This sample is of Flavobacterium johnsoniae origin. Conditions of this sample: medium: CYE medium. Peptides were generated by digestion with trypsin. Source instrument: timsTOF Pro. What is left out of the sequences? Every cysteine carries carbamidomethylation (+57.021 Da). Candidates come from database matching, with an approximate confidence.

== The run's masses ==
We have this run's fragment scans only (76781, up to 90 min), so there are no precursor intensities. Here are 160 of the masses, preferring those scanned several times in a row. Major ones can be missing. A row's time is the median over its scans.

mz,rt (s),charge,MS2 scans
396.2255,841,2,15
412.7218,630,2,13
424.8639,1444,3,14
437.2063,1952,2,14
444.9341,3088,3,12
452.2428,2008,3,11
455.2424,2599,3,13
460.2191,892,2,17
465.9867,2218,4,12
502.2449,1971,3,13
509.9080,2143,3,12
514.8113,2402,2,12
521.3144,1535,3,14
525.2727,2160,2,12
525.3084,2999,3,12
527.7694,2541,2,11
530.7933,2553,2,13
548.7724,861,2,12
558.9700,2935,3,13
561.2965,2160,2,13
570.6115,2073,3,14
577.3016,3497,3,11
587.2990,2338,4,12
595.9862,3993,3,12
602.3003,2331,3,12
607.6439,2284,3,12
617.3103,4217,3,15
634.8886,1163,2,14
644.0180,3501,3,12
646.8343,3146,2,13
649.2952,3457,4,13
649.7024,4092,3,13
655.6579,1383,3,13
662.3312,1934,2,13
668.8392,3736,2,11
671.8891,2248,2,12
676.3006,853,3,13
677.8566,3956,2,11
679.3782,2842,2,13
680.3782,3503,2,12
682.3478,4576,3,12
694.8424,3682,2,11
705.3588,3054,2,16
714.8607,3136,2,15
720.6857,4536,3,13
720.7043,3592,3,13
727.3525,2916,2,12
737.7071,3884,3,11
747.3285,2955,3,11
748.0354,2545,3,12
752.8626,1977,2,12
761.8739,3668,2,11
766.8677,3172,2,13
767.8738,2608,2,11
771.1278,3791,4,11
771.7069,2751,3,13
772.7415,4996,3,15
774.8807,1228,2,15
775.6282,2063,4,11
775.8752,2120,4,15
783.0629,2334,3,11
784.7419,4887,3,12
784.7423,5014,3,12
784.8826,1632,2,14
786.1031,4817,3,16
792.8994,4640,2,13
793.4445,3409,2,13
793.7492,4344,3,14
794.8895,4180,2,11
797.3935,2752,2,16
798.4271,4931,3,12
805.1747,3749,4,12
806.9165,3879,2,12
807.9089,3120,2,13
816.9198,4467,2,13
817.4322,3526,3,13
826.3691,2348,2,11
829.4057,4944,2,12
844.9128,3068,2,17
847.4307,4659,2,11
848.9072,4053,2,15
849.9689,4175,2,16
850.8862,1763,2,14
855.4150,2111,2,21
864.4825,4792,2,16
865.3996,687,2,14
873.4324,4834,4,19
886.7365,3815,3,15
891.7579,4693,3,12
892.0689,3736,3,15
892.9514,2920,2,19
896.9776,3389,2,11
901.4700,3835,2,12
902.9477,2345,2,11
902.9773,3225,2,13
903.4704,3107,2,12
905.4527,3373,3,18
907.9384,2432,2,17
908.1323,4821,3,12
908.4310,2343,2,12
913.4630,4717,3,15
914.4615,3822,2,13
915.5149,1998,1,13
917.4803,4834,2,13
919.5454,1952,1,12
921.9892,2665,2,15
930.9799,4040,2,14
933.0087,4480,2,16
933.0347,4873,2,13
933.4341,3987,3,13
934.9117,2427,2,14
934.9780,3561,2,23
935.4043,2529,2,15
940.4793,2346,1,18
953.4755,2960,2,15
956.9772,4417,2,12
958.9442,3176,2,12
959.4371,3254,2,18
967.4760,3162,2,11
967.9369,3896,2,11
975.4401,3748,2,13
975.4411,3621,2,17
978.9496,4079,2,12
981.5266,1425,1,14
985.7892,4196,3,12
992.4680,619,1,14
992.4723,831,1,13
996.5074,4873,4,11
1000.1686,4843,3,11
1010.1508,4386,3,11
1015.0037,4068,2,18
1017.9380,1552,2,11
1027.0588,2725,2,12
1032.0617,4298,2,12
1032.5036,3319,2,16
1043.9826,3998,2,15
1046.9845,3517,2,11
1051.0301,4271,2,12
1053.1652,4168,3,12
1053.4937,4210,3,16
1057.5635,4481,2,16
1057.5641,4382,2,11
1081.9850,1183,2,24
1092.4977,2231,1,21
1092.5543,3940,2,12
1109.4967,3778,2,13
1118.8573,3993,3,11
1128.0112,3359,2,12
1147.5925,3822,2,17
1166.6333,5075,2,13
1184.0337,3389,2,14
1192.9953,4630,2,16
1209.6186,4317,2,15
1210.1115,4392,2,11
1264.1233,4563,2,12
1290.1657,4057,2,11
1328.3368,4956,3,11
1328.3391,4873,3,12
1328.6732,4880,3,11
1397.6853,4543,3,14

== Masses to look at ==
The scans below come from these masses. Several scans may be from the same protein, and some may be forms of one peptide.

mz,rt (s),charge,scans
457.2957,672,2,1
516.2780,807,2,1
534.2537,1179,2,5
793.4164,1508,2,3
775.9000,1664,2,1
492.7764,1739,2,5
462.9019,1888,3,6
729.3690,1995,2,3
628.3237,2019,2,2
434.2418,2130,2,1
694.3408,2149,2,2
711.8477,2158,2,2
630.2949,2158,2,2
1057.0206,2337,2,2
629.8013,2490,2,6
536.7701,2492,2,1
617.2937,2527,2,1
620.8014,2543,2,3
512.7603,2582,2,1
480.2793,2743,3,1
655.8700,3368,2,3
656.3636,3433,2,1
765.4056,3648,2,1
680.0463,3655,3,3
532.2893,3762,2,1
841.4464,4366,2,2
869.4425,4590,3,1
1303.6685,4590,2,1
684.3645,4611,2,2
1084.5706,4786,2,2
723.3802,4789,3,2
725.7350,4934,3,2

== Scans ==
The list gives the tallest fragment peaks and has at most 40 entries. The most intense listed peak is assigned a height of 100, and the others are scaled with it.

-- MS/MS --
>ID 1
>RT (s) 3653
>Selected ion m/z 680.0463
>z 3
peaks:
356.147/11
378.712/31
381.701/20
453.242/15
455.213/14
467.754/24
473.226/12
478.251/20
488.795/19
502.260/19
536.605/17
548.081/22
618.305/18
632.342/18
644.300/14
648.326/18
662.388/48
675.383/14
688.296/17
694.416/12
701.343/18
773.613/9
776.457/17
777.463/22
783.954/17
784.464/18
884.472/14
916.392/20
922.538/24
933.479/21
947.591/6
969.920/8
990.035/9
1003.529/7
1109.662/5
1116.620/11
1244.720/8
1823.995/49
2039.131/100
Identified fragments: 1823.995 [y16] | 922.538 [y8] | 478.251 [y4] | 502.260 [b9^2] | 632.342 [b11^2] | 455.213 [b4-H2O] | 473.226 [b4] | 356.147 [internal EEP] | 1116.620 [b10] | 1003.529 [b9]
Possible identities:
1. TLEEPPKHAIFILATTEK - highly likely, 90%

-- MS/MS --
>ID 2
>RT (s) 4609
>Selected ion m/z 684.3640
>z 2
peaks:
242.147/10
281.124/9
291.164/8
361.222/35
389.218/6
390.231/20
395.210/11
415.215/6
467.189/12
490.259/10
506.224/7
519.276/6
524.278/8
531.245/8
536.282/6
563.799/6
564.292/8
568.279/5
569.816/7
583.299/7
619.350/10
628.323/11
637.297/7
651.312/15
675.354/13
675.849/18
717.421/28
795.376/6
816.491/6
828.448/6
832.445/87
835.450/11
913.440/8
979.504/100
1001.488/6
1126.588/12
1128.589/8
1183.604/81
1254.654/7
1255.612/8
Identified fragments: 979.504 [y9] | 832.445 [y8] | 1183.604 [y11] | 361.222 [a4] | 717.421 [y7] | 390.231 [y4] | 675.849 [parent-NH3^2] | 651.312 [b6] | 675.354 [parent-H2O^2] | 467.189 [internal GFFD] | 1126.588 [y10] | 490.259 [y9^2] | 242.147 [b3] | 291.164 [y3] | 1254.654 [y12] | 583.299 [y11-H2O^2] | 563.799 [y10^2] | 389.218 [b4] | 536.282 [b5]
Possible identities:
1. IAGFFDVDLVSGK - almost certain, 99%

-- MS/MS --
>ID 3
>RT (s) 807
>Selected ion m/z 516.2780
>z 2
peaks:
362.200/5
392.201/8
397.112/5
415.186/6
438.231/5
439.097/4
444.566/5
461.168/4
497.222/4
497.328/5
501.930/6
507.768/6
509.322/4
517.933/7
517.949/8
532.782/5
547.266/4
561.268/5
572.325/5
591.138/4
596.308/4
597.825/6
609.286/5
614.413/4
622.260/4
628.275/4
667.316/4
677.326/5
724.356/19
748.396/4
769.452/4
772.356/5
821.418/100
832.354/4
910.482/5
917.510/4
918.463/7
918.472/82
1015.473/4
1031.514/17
Identified fragments: 821.418 [y7] | 918.472 [y8] | 724.356 [y6] | 507.768 [parent-NH3^2] | 438.231 [y3] | 596.308 [y5]
Possible identities:
1. IPPQTGQYK - almost certain, 99%

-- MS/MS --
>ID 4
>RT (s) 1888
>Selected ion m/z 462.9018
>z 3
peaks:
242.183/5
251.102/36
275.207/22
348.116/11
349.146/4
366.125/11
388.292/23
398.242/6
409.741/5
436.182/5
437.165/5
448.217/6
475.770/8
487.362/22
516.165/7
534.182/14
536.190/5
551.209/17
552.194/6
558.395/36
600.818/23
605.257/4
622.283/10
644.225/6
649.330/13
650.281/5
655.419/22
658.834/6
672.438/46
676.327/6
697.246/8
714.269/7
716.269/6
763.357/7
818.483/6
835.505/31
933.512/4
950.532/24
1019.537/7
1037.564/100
Identified fragments: 1037.564 [y9] | 672.438 [y6] | 251.102 [internal YS] | 558.395 [y5] | 835.505 [y7] | 950.532 [y8] | 600.818 [y10^2] | 388.292 [y3] | 655.419 [y6-NH3] | 275.207 [y2] | 487.362 [y4] | 534.182 [b5-H2O] | 649.330 [y11-H2O^2] | 475.770 [y8^2] | 697.246 [b6-H2O] | 818.483 [y7-NH3] | 552.194 [b5] | 398.242 [internal NAVI] | 448.217 [internal YNAV] | 409.741 [y7-NH3^2] | 437.165 [b4] | 933.512 [y8-NH3]
Possible identities:
1. ADYSDYNAVIKK - almost certain, 99%

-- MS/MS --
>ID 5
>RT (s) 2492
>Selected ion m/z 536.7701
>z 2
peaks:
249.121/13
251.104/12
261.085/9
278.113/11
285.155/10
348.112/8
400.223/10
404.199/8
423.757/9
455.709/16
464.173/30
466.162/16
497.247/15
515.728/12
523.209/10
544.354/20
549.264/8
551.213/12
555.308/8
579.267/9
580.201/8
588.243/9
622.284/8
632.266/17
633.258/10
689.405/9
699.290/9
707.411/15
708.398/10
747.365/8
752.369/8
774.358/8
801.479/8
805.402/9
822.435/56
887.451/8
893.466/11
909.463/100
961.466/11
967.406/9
Identified fragments: 909.463 [y8] | 822.435 [y7] | 544.354 [y5] | 707.411 [y6] | 251.104 [b2] | 285.155 [internal NAV] | 805.402 [y7-NH3] | 348.112 [b3-H2O]
Possible identities:
1. YSDYNAVIK - almost certain, 99%

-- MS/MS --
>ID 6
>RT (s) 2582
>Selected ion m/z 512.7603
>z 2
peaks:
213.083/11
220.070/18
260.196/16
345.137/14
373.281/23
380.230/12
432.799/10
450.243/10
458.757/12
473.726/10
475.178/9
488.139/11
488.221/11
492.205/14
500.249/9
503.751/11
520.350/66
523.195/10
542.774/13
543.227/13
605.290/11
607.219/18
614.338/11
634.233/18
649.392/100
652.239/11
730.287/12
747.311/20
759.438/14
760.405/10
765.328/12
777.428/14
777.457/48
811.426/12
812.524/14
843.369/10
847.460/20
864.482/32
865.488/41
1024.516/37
Identified fragments: 649.392 [y5] | 520.350 [y4] | 777.457 [y6] | 1024.516 [parent] | 864.482 [y7] | 373.281 [y3] | 747.311 [b6-H2O] | 847.460 [y7-NH3] | 634.233 [b5-H2O] | 260.196 [y2] | 759.438 [y6-H2O] | 765.328 [b6] | 503.751 [parent-H2O^2] | 652.239 [b5]
Possible identities:
1. CSQEFLLK - almost certain, 99%

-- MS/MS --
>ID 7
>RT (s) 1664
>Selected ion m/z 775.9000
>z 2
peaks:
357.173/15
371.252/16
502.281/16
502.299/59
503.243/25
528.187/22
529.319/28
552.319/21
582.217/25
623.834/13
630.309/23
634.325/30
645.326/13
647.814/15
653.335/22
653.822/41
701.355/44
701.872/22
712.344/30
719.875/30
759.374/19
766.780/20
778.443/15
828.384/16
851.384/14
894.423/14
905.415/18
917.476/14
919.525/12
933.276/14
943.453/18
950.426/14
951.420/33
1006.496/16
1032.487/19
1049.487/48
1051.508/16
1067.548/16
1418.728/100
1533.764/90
Identified fragments: 1418.728 [b12] | 502.299 [y4] | 1049.487 [b9] | 701.355 [b12-NH3^2] | 634.325 [b5] | 630.309 [y11^2] | 653.335 [b11^2] | 1032.487 [y9] | 357.173 [y3-NH3] | 950.426 [b8] | 917.476 [y8]
Possible identities:
1. KYNIDDSNVKQLN - almost certain, 99%

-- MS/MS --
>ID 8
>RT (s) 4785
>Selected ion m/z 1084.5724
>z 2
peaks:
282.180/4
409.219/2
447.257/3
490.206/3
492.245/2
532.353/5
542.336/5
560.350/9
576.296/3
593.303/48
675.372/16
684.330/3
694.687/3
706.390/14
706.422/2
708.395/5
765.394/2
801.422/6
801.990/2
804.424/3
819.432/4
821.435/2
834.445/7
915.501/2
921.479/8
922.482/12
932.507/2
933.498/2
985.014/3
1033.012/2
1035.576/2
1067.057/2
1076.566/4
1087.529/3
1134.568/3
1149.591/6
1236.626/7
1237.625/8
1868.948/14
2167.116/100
Identified fragments: 593.303 [y5] | 675.372 [b6] | 1868.948 [y17] | 706.390 [y6] | 560.350 [b5] | 1237.625 [y11 isotope] | 921.479 [y8] | 834.445 [y7] | 1236.626 [y11] | 801.422 [b8-H2O] | 1149.591 [y10] | 542.336 [b5-H2O] | 532.353 [a5] | 282.180 [b3-H2O] | 819.432 [b8] | 1134.568 [b11] | 447.257 [b4] | 409.219 [y3] | 932.507 [b9]
Possible identities:
1. VTVFIDGSLSDLSQLPSSFR - almost certain, 99%

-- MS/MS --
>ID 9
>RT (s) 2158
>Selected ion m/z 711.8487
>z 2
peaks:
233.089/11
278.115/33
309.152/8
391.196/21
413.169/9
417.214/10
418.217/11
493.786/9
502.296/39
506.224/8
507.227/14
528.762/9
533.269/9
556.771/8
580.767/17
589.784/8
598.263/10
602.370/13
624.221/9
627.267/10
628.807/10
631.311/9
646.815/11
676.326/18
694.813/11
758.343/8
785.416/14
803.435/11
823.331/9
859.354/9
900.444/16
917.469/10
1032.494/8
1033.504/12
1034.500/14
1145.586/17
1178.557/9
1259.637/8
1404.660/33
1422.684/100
Against scan 7, the neutral mass is about 128.10 Da lighter. The peaks in common include scan 7's y4, y8 and y9. Moved by the same mass: scan 7's b5 to 506.224 (b4 here).
Identified fragments: 1422.684 [parent] | 502.296 [y4] | 278.115 [b2] | 391.196 [b3] | 580.767 [b10-NH3^2] | 1145.586 [y10] | 900.444 [y8-NH3] | 785.416 [y7-NH3] | 917.469 [y8] | 1032.494 [y9] | 506.224 [b4] | 1259.637 [y11]
Possible identities:
1. YNIDDSNVKQLN - highly likely, 90%

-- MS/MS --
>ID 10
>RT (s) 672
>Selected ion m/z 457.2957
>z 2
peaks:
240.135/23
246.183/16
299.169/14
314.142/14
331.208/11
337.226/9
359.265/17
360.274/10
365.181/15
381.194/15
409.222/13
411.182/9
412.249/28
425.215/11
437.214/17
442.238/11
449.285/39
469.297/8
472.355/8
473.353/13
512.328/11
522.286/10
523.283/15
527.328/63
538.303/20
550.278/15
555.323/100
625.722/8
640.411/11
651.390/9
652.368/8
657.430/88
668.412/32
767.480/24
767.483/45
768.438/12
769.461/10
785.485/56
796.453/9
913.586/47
Identified fragments: 555.323 [b5] | 657.430 [y6] | 527.328 [a5] | 785.485 [y7] | 913.586 [parent] | 668.412 [b6] | 767.480 [b7] | 240.135 [b2-NH3] | 538.303 [b5-NH3] | 359.265 [y3] | 246.183 [y2] | 299.169 [internal GQI] | 442.238 [b4] | 640.411 [y6-NH3] | 425.215 [b4-NH3] | 651.390 [b6-NH3] | 472.355 [y4]
Possible identities:
1. KQGQILVK - almost certain, 99%

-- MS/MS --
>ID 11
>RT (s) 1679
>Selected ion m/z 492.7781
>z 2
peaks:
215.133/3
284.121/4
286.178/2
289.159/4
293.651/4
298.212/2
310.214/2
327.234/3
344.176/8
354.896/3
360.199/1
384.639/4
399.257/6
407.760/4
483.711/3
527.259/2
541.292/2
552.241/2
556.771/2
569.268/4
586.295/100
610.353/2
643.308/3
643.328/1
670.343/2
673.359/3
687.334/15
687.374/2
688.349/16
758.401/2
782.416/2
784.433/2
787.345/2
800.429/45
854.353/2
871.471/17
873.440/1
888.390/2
Identified fragments: 800.429 [y8] | 687.334 [y7] | 344.176 [y7^2] | 298.212 [b3] | 310.214 [internal IVP] | 782.416 [y8-H2O]
Possible identities:
1. AIIVPDGGSR - about even, 60%

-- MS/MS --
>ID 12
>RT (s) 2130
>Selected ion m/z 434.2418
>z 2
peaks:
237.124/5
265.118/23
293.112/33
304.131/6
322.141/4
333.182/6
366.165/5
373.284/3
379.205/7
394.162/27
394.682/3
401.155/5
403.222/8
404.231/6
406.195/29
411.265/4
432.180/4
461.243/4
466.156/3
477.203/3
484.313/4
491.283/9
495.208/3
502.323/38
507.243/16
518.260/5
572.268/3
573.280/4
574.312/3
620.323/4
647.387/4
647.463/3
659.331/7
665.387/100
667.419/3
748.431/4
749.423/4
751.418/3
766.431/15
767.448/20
Identified fragments: 665.387 [y5] | 502.323 [y4] | 293.112 [internal YE] | 406.195 [internal YEL] | 394.162 [internal TYE] | 265.118 [internal TY] | 507.243 [internal TYEL] | 766.431 [y6] | 237.124 [internal TY-CO] | 366.165 [b3] | 484.313 [y4-H2O] | 748.431 [y6-H2O] | 495.208 [b4] | 373.284 [y3] | 477.203 [b4-H2O]
Possible identities:
1. TTYELIK - highly likely, 90%

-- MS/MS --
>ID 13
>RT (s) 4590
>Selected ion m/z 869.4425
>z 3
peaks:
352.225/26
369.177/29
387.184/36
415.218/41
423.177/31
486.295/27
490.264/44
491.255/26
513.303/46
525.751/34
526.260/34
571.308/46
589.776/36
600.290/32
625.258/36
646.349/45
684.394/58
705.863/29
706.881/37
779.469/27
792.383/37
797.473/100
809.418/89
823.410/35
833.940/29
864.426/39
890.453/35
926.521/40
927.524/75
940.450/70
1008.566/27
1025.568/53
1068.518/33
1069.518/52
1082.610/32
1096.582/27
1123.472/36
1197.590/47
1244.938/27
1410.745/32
Identified fragments: 797.473 [b8] | 809.418 [y7] | 940.450 [y8] | 684.394 [b7] | 1025.568 [b10] | 571.308 [b6] | 646.349 [y6] | 490.264 [y4] | 926.521 [b9] | 792.383 [y7-NH3] | 387.184 [b4] | 589.776 [y10-H2O^2] | 525.751 [y9-H2O^2] | 1068.518 [y9] | 1082.610 [b11] | 1410.745 [b14] | 369.177 [b4-H2O] | 779.469 [b8-H2O]
Possible identities:
1. TPSTIALLEVGEQAQQMYGVQSQK - almost certain, 99%

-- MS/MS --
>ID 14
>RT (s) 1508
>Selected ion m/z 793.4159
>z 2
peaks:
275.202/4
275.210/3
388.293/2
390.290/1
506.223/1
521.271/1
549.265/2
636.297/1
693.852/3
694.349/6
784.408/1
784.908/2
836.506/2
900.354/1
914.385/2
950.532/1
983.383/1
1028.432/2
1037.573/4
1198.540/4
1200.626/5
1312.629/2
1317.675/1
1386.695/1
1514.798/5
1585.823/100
Relative to scan 4, the neutral mass is about 199.13 Da heavier. Recurring here: scan 4's y2, y3, y8 and y9. Moved by the same mass: scan 4's b4 to 636.297 (b6 here).
Identified fragments: 1585.823 [parent] | 1200.626 [y10] | 1514.798 [y13] | 1037.573 [y9] | 1198.540 [b11] | 693.852 [y12^2] | 275.210 [y2] | 914.385 [b8] | 549.265 [b5] | 388.293 [y3] | 784.908 [parent-NH3^2] | 1028.432 [b9] | 521.271 [a5] | 784.408 [parent-H2O^2] | 950.532 [y8] | 1386.695 [y12] | 636.297 [b6]
Possible identities:
1. AKADYSDYNAVIKK - almost certain, 99%

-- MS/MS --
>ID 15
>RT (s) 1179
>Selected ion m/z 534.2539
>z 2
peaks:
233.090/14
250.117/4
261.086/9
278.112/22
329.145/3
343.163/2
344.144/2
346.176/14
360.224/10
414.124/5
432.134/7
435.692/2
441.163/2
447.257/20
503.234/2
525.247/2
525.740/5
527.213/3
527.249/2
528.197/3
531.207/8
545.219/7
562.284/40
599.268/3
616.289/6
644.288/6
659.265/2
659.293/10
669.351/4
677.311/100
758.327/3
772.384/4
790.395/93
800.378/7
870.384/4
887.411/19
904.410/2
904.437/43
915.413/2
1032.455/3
Against scan 9, this peptide measures about 355.19 Da lighter. The peaks in common include that scan's b2. Moved by the same mass: scan 9's y8 to 562.284 (y5 here), y9 to 677.311 (y6 here), y10 to 790.395 (y7 here), y11 to 904.437 (y8 here).
Identified fragments: 677.311 [y6] | 790.395 [y7] | 904.437 [y8] | 562.284 [y5] | 278.112 [b2] | 447.257 [y4] | 887.411 [y8-NH3] | 360.224 [y3] | 261.086 [b2-NH3] | 432.134 [internal DDSN] | 525.740 [parent-NH3^2] | 250.117 [a2] | 772.384 [y7-H2O] | 343.163 [internal NID] | 344.144 [internal IDD] | 525.247 [parent-H2O^2]
Possible identities:
1. YNIDDSNVK - almost certain, 99%

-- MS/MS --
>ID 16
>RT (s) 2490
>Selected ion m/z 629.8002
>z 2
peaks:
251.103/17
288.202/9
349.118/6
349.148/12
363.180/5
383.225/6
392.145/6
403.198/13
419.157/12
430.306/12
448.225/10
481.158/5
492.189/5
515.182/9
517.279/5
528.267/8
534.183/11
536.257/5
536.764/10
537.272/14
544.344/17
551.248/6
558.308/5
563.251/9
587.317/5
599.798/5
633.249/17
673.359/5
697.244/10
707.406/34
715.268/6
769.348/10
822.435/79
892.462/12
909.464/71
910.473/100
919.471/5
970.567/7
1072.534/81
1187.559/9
Compared with scan 4, this peptide measures about 128.10 Da lighter. Shifted by that mass: that scan's y5 to 430.306 (y4 here), y6 to 544.344 (y5 here), y7 to 707.406 (y6 here), y8 to 822.435 (y7 here), y9 to 909.464 (y8 here).
Identified fragments: 1072.534 [y9] | 822.435 [y7] | 909.464 [y8] | 707.406 [y6] | 544.344 [y5] | 251.103 [internal YS] | 430.306 [y4] | 349.148 [internal YNA] | 419.157 [b4-H2O] | 534.183 [b5-H2O] | 697.244 [b6-H2O] | 536.764 [y9^2] | 1187.559 [y10] | 715.268 [b6] | 481.158 [internal DYSD]
Possible identities:
1. ADYSDYNAVIK - almost certain, 99%

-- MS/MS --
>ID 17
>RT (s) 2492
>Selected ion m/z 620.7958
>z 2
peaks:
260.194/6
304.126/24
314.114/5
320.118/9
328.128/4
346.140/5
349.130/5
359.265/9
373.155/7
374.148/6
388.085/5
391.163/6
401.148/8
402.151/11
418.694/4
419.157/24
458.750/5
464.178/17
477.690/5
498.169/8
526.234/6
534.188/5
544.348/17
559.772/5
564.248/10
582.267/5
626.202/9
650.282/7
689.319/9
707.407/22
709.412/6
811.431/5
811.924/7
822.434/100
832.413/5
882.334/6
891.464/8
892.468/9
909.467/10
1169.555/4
Against scan 16, the neutral mass is about 18.01 Da lighter. Recurring here: that scan's y5, y6, y7 and y8. Shifted by that mass: that scan's y10 to 1169.555.
Identified fragments: 822.434 [y7] | 304.126 [a3] | 419.157 [b4] | 707.407 [y6] | 464.178 [internal DYNA] | 544.348 [y5] | 909.467 [y8] | 359.265 [y3] | 892.468 [y8-H2O isotope] | 891.464 [y8-H2O] | 401.148 [b4-H2O] | 260.194 [y2] | 882.334 [b8] | 391.163 [a4] | 534.188 [b5] | 314.114 [b3-H2O] | 1169.555 [y10]
Possible identities:
1. AD[Dehydrated]YSDYNAVIK - more likely than not, 80%
2. ADYS[Dehydrated]DYNAVIK - less likely, 10%
The fragments leave the site open.

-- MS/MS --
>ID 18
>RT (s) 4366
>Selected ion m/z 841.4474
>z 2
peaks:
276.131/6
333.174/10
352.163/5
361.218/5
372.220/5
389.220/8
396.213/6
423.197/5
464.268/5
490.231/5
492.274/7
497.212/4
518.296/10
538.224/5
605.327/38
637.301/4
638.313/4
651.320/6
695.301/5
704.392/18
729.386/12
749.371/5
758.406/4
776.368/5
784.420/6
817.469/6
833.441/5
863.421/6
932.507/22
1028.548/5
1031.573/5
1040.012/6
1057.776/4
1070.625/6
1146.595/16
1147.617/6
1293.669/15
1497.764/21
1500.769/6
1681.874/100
Relative to scan 2, this peptide measures about 314.17 Da heavier. Recurring here: that scan's b4 and b6. Moved by the same mass: scan 2's y3 to 605.327 (y6 here), y4 to 704.392 (y7 here), y7 to 1031.573 (y10 here), y8 to 1146.595 (y11 here), y9 to 1293.669 (y12 here).
Identified fragments: 1681.874 [parent] | 605.327 [y6] | 932.507 [y9] | 1497.764 [y14] | 704.392 [y7] | 1146.595 [y11] | 1293.669 [y12] | 333.174 [y3] | 518.296 [y5] | 389.220 [b4] | 651.320 [b6] | 817.469 [y8] | 352.163 [internal GFF] | 1031.573 [y10] | 749.371 [y14^2]
Possible identities:
1. IAGFFDVDLVSGKEGK - almost certain, 99%

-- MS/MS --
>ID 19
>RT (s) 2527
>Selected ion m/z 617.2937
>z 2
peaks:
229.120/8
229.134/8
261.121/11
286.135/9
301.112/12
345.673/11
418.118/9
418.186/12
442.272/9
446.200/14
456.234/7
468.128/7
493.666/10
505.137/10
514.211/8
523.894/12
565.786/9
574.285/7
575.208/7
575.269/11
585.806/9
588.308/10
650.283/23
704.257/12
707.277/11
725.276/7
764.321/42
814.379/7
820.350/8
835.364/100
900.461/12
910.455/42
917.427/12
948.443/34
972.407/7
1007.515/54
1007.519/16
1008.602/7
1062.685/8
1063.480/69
Identified fragments: 835.364 [y7] | 1063.480 [y9] | 764.321 [y6] | 948.443 [y8] | 650.283 [y5] | 418.186 [y7^2] | 505.137 [internal NDCD] | 286.135 [b3] | 229.120 [internal ID]
Possible identities:
1. GIDIANDCDLK - almost certain, 99%

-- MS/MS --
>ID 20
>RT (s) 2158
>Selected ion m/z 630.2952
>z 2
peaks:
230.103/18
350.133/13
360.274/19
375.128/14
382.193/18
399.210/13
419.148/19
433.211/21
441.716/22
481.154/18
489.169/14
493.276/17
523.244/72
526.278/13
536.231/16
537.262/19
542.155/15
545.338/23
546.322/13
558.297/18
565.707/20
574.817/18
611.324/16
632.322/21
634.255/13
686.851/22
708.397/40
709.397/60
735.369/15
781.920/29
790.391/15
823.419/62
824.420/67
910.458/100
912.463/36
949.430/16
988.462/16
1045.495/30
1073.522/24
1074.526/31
Against scan 16, the neutral mass is about 0.99 Da heavier. Shifted by that mass: scan 16's y5 to 545.338, y6 to 708.397, y7 to 823.419, y8 to 910.458, y9 to 1073.522.
Identified fragments: 910.458 [y8] | 823.419 [y7] | 708.397 [y6] | 1074.526 [y9 isotope] | 1073.522 [y9] | 545.338 [y5] | 537.262 [y9^2] | 419.148 [b4-H2O] | 350.133 [b3]
Possible identities:
1. ADYSDYN[Deamidated]AVIK - highly likely, 90%

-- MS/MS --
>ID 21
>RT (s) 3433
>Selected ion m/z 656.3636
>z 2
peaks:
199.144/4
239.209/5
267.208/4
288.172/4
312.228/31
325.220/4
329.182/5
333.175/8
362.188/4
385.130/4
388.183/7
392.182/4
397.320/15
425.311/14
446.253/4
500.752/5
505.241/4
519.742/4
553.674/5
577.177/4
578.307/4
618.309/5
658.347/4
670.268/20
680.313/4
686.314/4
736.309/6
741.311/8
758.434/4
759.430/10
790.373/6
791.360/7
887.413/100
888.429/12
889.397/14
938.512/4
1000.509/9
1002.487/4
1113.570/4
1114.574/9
Identified fragments: 887.413 [y9] | 312.228 [b3] | 425.311 [b4] | 1000.509 [y10] | 333.175 [y3] | 790.373 [y8] | 500.752 [y10^2] | 618.309 [y6] | 1113.570 [y11] | 199.144 [b2] | 446.253 [y4]
Possible identities:
1. VVIIPGDDGLN[Deamidated]AK - highly likely, 90%

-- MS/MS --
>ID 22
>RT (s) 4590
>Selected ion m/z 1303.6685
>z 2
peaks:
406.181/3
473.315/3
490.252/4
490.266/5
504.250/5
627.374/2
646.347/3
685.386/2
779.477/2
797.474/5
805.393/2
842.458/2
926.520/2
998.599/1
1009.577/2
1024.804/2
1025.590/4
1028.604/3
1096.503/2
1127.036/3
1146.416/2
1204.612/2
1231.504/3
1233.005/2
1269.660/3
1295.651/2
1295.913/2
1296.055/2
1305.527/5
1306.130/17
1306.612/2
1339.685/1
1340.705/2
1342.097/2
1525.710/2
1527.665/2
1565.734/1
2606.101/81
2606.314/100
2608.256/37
Same neutral mass as scan 13, in a different charge state and at about the same time. Shared peaks include that scan's b8, b9, b10, y4 and y6.
Identified fragments: 2606.314 [parent] | 797.474 [b8] | 490.266 [y4] | 1025.590 [b10] | 646.347 [y6] | 926.520 [b9] | 779.477 [b8-H2O] | 1204.612 [y22^2] | 1339.685 [b13]
Possible identities:
1. TPSTIALLEVGEQAQQMYGVQSQK - highly likely, 90%

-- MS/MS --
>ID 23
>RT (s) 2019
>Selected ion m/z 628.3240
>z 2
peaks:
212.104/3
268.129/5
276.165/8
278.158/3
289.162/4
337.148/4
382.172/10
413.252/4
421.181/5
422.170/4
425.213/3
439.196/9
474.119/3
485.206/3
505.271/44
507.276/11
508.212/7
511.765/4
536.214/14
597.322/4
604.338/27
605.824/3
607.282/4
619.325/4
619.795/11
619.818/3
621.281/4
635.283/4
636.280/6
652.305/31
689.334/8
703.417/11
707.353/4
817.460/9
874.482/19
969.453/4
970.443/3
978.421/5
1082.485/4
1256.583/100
Identified fragments: 505.271 [y4] | 652.305 [b7] | 604.338 [y5] | 874.482 [y8] | 536.214 [b6-NH3] | 703.417 [y6] | 382.172 [b4] | 817.460 [y7] | 439.196 [b5] | 276.165 [y2] | 268.129 [b3] | 421.181 [b5-H2O] | 422.170 [b5-NH3] | 619.325 [parent-H2O^2] | 635.283 [b7-NH3] | 619.818 [parent-NH3^2]
Possible identities:
1. IN[Ammonia-loss]GNGNVVTQTR - about even, 60%
2. INGN[Ammonia-loss]GNVVTQTR - less likely, 10%
The fragments leave the site open.

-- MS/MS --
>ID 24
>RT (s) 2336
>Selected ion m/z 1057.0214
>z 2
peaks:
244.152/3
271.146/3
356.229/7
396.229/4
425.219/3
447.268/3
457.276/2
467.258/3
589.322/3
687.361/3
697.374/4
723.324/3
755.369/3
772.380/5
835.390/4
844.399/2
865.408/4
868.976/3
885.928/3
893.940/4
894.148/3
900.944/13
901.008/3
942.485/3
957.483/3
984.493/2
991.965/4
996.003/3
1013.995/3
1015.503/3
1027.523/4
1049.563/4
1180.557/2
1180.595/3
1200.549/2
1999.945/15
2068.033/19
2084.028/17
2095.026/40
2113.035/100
Identified fragments: none
Possible identities: unassigned

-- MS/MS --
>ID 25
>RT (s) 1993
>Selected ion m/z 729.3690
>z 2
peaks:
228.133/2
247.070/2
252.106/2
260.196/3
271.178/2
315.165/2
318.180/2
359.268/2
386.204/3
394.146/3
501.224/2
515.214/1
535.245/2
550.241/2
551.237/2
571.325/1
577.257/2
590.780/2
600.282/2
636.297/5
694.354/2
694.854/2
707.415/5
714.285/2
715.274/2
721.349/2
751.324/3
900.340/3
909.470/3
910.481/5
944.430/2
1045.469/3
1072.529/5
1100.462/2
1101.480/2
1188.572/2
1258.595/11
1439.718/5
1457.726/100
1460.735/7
Relative to scan 14, the neutral mass is about 128.09 Da lighter. Recurring here: scan 14's b6. Moved by the same mass: scan 14's y3 to 260.196 (y2 here), y9 to 909.470 (y8 here), y10 to 1072.529 (y9 here), y12 to 1258.595 (y11 here).
Identified fragments: 1457.726 [parent] | 1258.595 [y11] | 1072.529 [y9] | 636.297 [b6] | 707.415 [y6] | 909.470 [y8] | 386.204 [b4] | 260.196 [y2] | 751.324 [b7] | 550.241 [b10^2] | 315.165 [internal KAD] | 359.268 [y3] | 271.178 [b3]
Possible identities:
1. AKADYSDYNAVIK - almost certain, 99%

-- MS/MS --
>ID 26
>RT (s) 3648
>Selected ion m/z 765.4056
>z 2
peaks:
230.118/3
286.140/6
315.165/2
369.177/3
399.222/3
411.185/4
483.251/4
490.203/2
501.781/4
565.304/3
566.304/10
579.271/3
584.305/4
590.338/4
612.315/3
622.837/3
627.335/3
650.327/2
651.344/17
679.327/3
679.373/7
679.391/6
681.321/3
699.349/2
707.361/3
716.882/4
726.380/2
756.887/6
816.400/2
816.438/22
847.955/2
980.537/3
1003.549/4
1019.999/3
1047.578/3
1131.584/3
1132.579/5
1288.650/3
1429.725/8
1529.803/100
Identified fragments: 1529.803 [parent] | 816.438 [y6] | 651.344 [y11^2] | 566.304 [y4] | 679.373 [y5] | 286.140 [b3] | 756.887 [parent-NH3^2] | 501.781 [y8^2] | 399.222 [b4] | 1131.584 [y9] | 622.837 [y10^2] | 707.361 [y12-NH3^2]
Possible identities:
1. VEGIESVHLDYIR - almost certain, 99%

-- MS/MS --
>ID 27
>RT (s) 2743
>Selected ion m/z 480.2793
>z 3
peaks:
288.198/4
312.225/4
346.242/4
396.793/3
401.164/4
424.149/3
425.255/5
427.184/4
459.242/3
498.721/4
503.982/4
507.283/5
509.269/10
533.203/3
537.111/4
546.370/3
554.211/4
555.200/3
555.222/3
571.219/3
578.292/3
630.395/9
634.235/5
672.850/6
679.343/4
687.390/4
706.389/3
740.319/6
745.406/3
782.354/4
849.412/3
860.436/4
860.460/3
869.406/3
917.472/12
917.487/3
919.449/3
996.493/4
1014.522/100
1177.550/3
Relative to scan 21, the neutral mass is about 127.10 Da heavier. Recurring here: scan 21's b3. Moved by the same mass: scan 21's y6 to 745.406 (y7 here), y8 to 917.472 (y9 here), y9 to 1014.522 (y10 here).
Identified fragments: 1014.522 [y10] | 917.472 [y9] | 630.395 [y6] | 401.164 [internal DDGL] | 312.225 [b3] | 996.493 [y10-H2O] | 346.242 [y3] | 860.436 [y8] | 745.406 [y7] | 459.242 [y9^2]
Possible identities:
1. VVIIPGDDGLNAKK - almost certain, 99%

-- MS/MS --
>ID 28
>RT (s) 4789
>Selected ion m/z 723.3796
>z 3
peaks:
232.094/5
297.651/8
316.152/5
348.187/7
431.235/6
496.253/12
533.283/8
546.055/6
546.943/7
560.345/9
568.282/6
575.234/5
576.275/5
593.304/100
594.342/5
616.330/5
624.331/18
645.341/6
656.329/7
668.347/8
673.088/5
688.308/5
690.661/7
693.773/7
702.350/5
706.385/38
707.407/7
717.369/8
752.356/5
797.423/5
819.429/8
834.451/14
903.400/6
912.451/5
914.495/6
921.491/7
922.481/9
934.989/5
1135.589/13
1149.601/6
Same neutral mass as scan 8, in a different charge state and at about the same time. Shared peaks include that scan's b5, b8, y5, y6, y7, y8 and y10.
Identified fragments: 593.304 [y5] | 706.385 [y6] | 834.451 [y7] | 496.253 [y4] | 560.345 [b5] | 717.369 [parent-H2O^3] | 819.429 [b8] | 921.491 [y8] | 914.495 [b9-H2O] | 1149.601 [y10] | 316.152 [internal LSD] | 576.275 [y5-NH3] | 934.989 [y17^2]
Possible identities:
1. VTVFIDGSLSDLSQLPSSFR - highly likely, 90%

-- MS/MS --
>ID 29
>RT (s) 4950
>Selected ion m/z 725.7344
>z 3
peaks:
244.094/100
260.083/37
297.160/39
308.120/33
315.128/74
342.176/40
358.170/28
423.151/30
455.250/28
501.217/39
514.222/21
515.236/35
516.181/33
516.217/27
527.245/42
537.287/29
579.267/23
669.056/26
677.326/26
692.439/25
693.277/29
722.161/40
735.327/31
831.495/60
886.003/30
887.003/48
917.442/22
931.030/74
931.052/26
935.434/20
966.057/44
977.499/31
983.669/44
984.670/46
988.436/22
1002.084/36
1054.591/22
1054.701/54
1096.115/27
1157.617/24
Identified fragments: 887.003 [b15^2]
Possible identities:
1. RLQNNLSQRIFTSTIQQK - about even, 40%
2. DGAAAQYGSDAIAGVINIVLKK at M+1 - less likely, 20%
3. ENALAEIKRIQNTTGLFTR - less likely, 10%
Different peptides fit this precursor.

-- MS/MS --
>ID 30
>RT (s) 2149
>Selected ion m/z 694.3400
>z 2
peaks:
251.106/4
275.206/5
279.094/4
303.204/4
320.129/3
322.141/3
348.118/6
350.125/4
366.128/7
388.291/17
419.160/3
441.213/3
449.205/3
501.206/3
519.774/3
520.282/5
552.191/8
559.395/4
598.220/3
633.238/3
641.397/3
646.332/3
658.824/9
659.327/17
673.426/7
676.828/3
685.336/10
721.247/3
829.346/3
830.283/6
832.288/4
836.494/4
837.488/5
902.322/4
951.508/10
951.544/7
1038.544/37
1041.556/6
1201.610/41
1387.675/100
Compared with scan 4, the neutral mass is about 0.98 Da heavier. The peaks in common include scan 4's b5, y2 and y3. Shifted by that mass: scan 4's y6 to 673.426, y7 to 836.494, y8 to 951.508, y9 to 1038.544.
Identified fragments: 1387.675 [parent] | 1201.610 [y10] | 1038.544 [y9] | 388.291 [y3] | 951.508 [y8] | 685.336 [parent-H2O^2] | 658.824 [y11^2] | 552.191 [b5] | 366.128 [internal DYS] | 673.426 [y6] | 830.283 [b7] | 348.118 [internal DYS-H2O] | 275.206 [y2] | 836.494 [y7] | 322.141 [a3] | 419.160 [b4-H2O] | 519.774 [y9^2] | 449.205 [internal YN[Deamidated]AV]
Possible identities:
1. ADYSDYN[Deamidated]AVIKK - almost certain, 98%

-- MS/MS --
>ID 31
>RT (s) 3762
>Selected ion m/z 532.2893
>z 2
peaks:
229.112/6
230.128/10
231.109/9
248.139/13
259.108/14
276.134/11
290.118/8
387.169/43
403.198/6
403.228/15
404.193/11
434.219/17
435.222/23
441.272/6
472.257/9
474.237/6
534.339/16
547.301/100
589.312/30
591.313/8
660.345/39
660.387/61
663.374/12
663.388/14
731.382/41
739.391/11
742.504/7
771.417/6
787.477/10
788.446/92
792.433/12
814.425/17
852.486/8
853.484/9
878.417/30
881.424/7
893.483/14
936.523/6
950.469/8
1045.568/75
Identified fragments: 547.301 [y4] | 788.446 [y6] | 660.387 [y5] | 387.169 [b3-NH3] | 434.219 [y3] | 259.108 [b2-NH3] | 248.139 [a2] | 276.134 [b2] | 404.193 [b3] | 771.417 [y6-NH3]
Possible identities:
1. QFQILQMR - almost certain, 99%

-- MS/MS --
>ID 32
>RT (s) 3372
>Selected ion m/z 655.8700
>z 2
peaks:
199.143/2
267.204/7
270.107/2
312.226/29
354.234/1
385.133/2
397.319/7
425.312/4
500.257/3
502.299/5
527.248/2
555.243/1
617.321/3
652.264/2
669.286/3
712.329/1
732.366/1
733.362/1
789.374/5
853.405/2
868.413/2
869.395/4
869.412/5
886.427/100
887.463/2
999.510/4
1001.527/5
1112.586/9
Compared with scan 21, this peptide measures about 0.99 Da lighter. Shared peaks include that scan's b2, b3 and b4. Shifted by that mass, divided by the ion's charge: that scan's y6 to 617.321, y8 to 789.374, y9 to 886.427, y10 to 999.510, y10^2 to 500.257.
Identified fragments: 886.427 [y9] | 312.226 [b3] | 1112.586 [y11] | 397.319 [a4] | 789.374 [y8] | 502.299 [y5] | 999.510 [y10] | 425.312 [b4] | 869.395 [y9-NH3] | 500.257 [y10^2] | 617.321 [y6] | 270.107 [internal PGD] | 868.413 [y9-H2O] | 385.133 [internal PGDD] | 199.143 [b2] | 555.243 [internal PGDDGL]
Possible identities:
1. VVIIPGDDGLNAK - almost certain, 99%

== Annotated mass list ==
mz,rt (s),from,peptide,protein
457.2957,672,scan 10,KQGQILVK,DUF4294 domain-containing protein (A5FGB5)
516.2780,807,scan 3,IPPQTGQYK,dnaX
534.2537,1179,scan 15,YNIDDSNVK,Hypothetical lipoprotein (A5FHF7)
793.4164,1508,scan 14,AKADYSDYNAVIKK,Hypothetical lipoprotein (A5FHF7)
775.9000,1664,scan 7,KYNIDDSNVKQLN,Hypothetical lipoprotein (A5FHF7)
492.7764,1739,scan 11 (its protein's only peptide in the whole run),AIIVPDGGSR (uncertain),"Ketoacyl-ACP synthase III (A0A1J7BSE8), if the peptide is right (rests on one peptide)"
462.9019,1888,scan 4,ADYSDYNAVIKK,Hypothetical lipoprotein (A5FHF7)
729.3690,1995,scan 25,AKADYSDYNAVIK,Hypothetical lipoprotein (A5FHF7)
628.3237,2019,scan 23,IN[Ammonia-loss]GNGNVVTQTR (uncertain),"Putative auto-transporter adhesin head GIN domain-containing protein (A5FGA3), if the peptide is right"
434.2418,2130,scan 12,TTYELIK,DUF4294 domain-containing protein (A5FGB5)
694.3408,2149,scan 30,ADYSDYN[Deamidated]AVIKK,Hypothetical lipoprotein (A5FHF7)
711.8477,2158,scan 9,YNIDDSNVKQLN,Hypothetical lipoprotein (A5FHF7)
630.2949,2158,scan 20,ADYSDYN[Deamidated]AVIK,Hypothetical lipoprotein (A5FHF7)
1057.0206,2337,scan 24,unlabelled,-
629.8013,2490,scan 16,ADYSDYNAVIK,Hypothetical lipoprotein (A5FHF7)
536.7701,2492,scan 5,YSDYNAVIK,Hypothetical lipoprotein (A5FHF7)
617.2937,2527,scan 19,GIDIANDCDLK,dnaX
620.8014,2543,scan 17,AD[Dehydrated]YSDYNAVIK (site uncertain),Hypothetical lipoprotein (A5FHF7)
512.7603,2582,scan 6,CSQEFLLK,dnaX
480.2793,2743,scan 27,VVIIPGDDGLNAKK,Hypothetical lipoprotein (A5FHF7)
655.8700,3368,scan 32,VVIIPGDDGLNAK,Hypothetical lipoprotein (A5FHF7)
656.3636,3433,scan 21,VVIIPGDDGLN[Deamidated]AK,Hypothetical lipoprotein (A5FHF7)
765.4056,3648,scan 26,VEGIESVHLDYIR,Hypothetical lipoprotein (A5FIA1)
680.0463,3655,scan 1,TLEEPPKHAIFILATTEK,dnaX
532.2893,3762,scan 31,QFQILQMR,DUF4294 domain-containing protein (A5FGB5)
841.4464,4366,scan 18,IAGFFDVDLVSGKEGK,Putative auto-transporter adhesin head GIN domain-containing protein (A5FGA3)
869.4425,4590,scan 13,TPSTIALLEVGEQAQQMYGVQSQK,dnaX
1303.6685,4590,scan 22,TPSTIALLEVGEQAQQMYGVQSQK,dnaX
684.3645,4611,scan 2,IAGFFDVDLVSGK,Putative auto-transporter adhesin head GIN domain-containing protein (A5FGA3)
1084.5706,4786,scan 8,VTVFIDGSLSDLSQLPSSFR,Hypothetical lipoprotein (A5FHF7)
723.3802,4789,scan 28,VTVFIDGSLSDLSQLPSSFR,Hypothetical lipoprotein (A5FHF7)
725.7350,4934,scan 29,RLQNNLSQRIFTSTIQQK (only a guess),-

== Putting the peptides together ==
- Scans 1, 3, 6, 13, 19 and 22: 5 peptides of DNA polymerase III subunit gamma/tau (dnaX, A5FB95). These scans cover residues 102-110, 131-148 and 286-328 of its 361 residues.
- Scans 2 and 18: 2 peptides of Putative auto-transporter adhesin head GIN domain-containing protein (Fjoh_2749, A5FGA3). These scans cover residues 46-61 of its 240 residues. Scan 23 may belong here too.
- Scans 4, 5, 7, 8, 9, 14, 15, 16, 17, 20, 21, 25, 27, 28, 30 and 32: 11 peptides of Hypothetical lipoprotein (Fjoh_2342, A5FHF7). These scans cover residues 107-126 and 133-172 of its 172 residues.
- Scans 10, 12 and 31: 3 peptides of DUF4294 domain-containing protein (Fjoh_2737, A5FGB5). These scans cover residues 64-71, 127-134 and 143-149 of its 227 residues.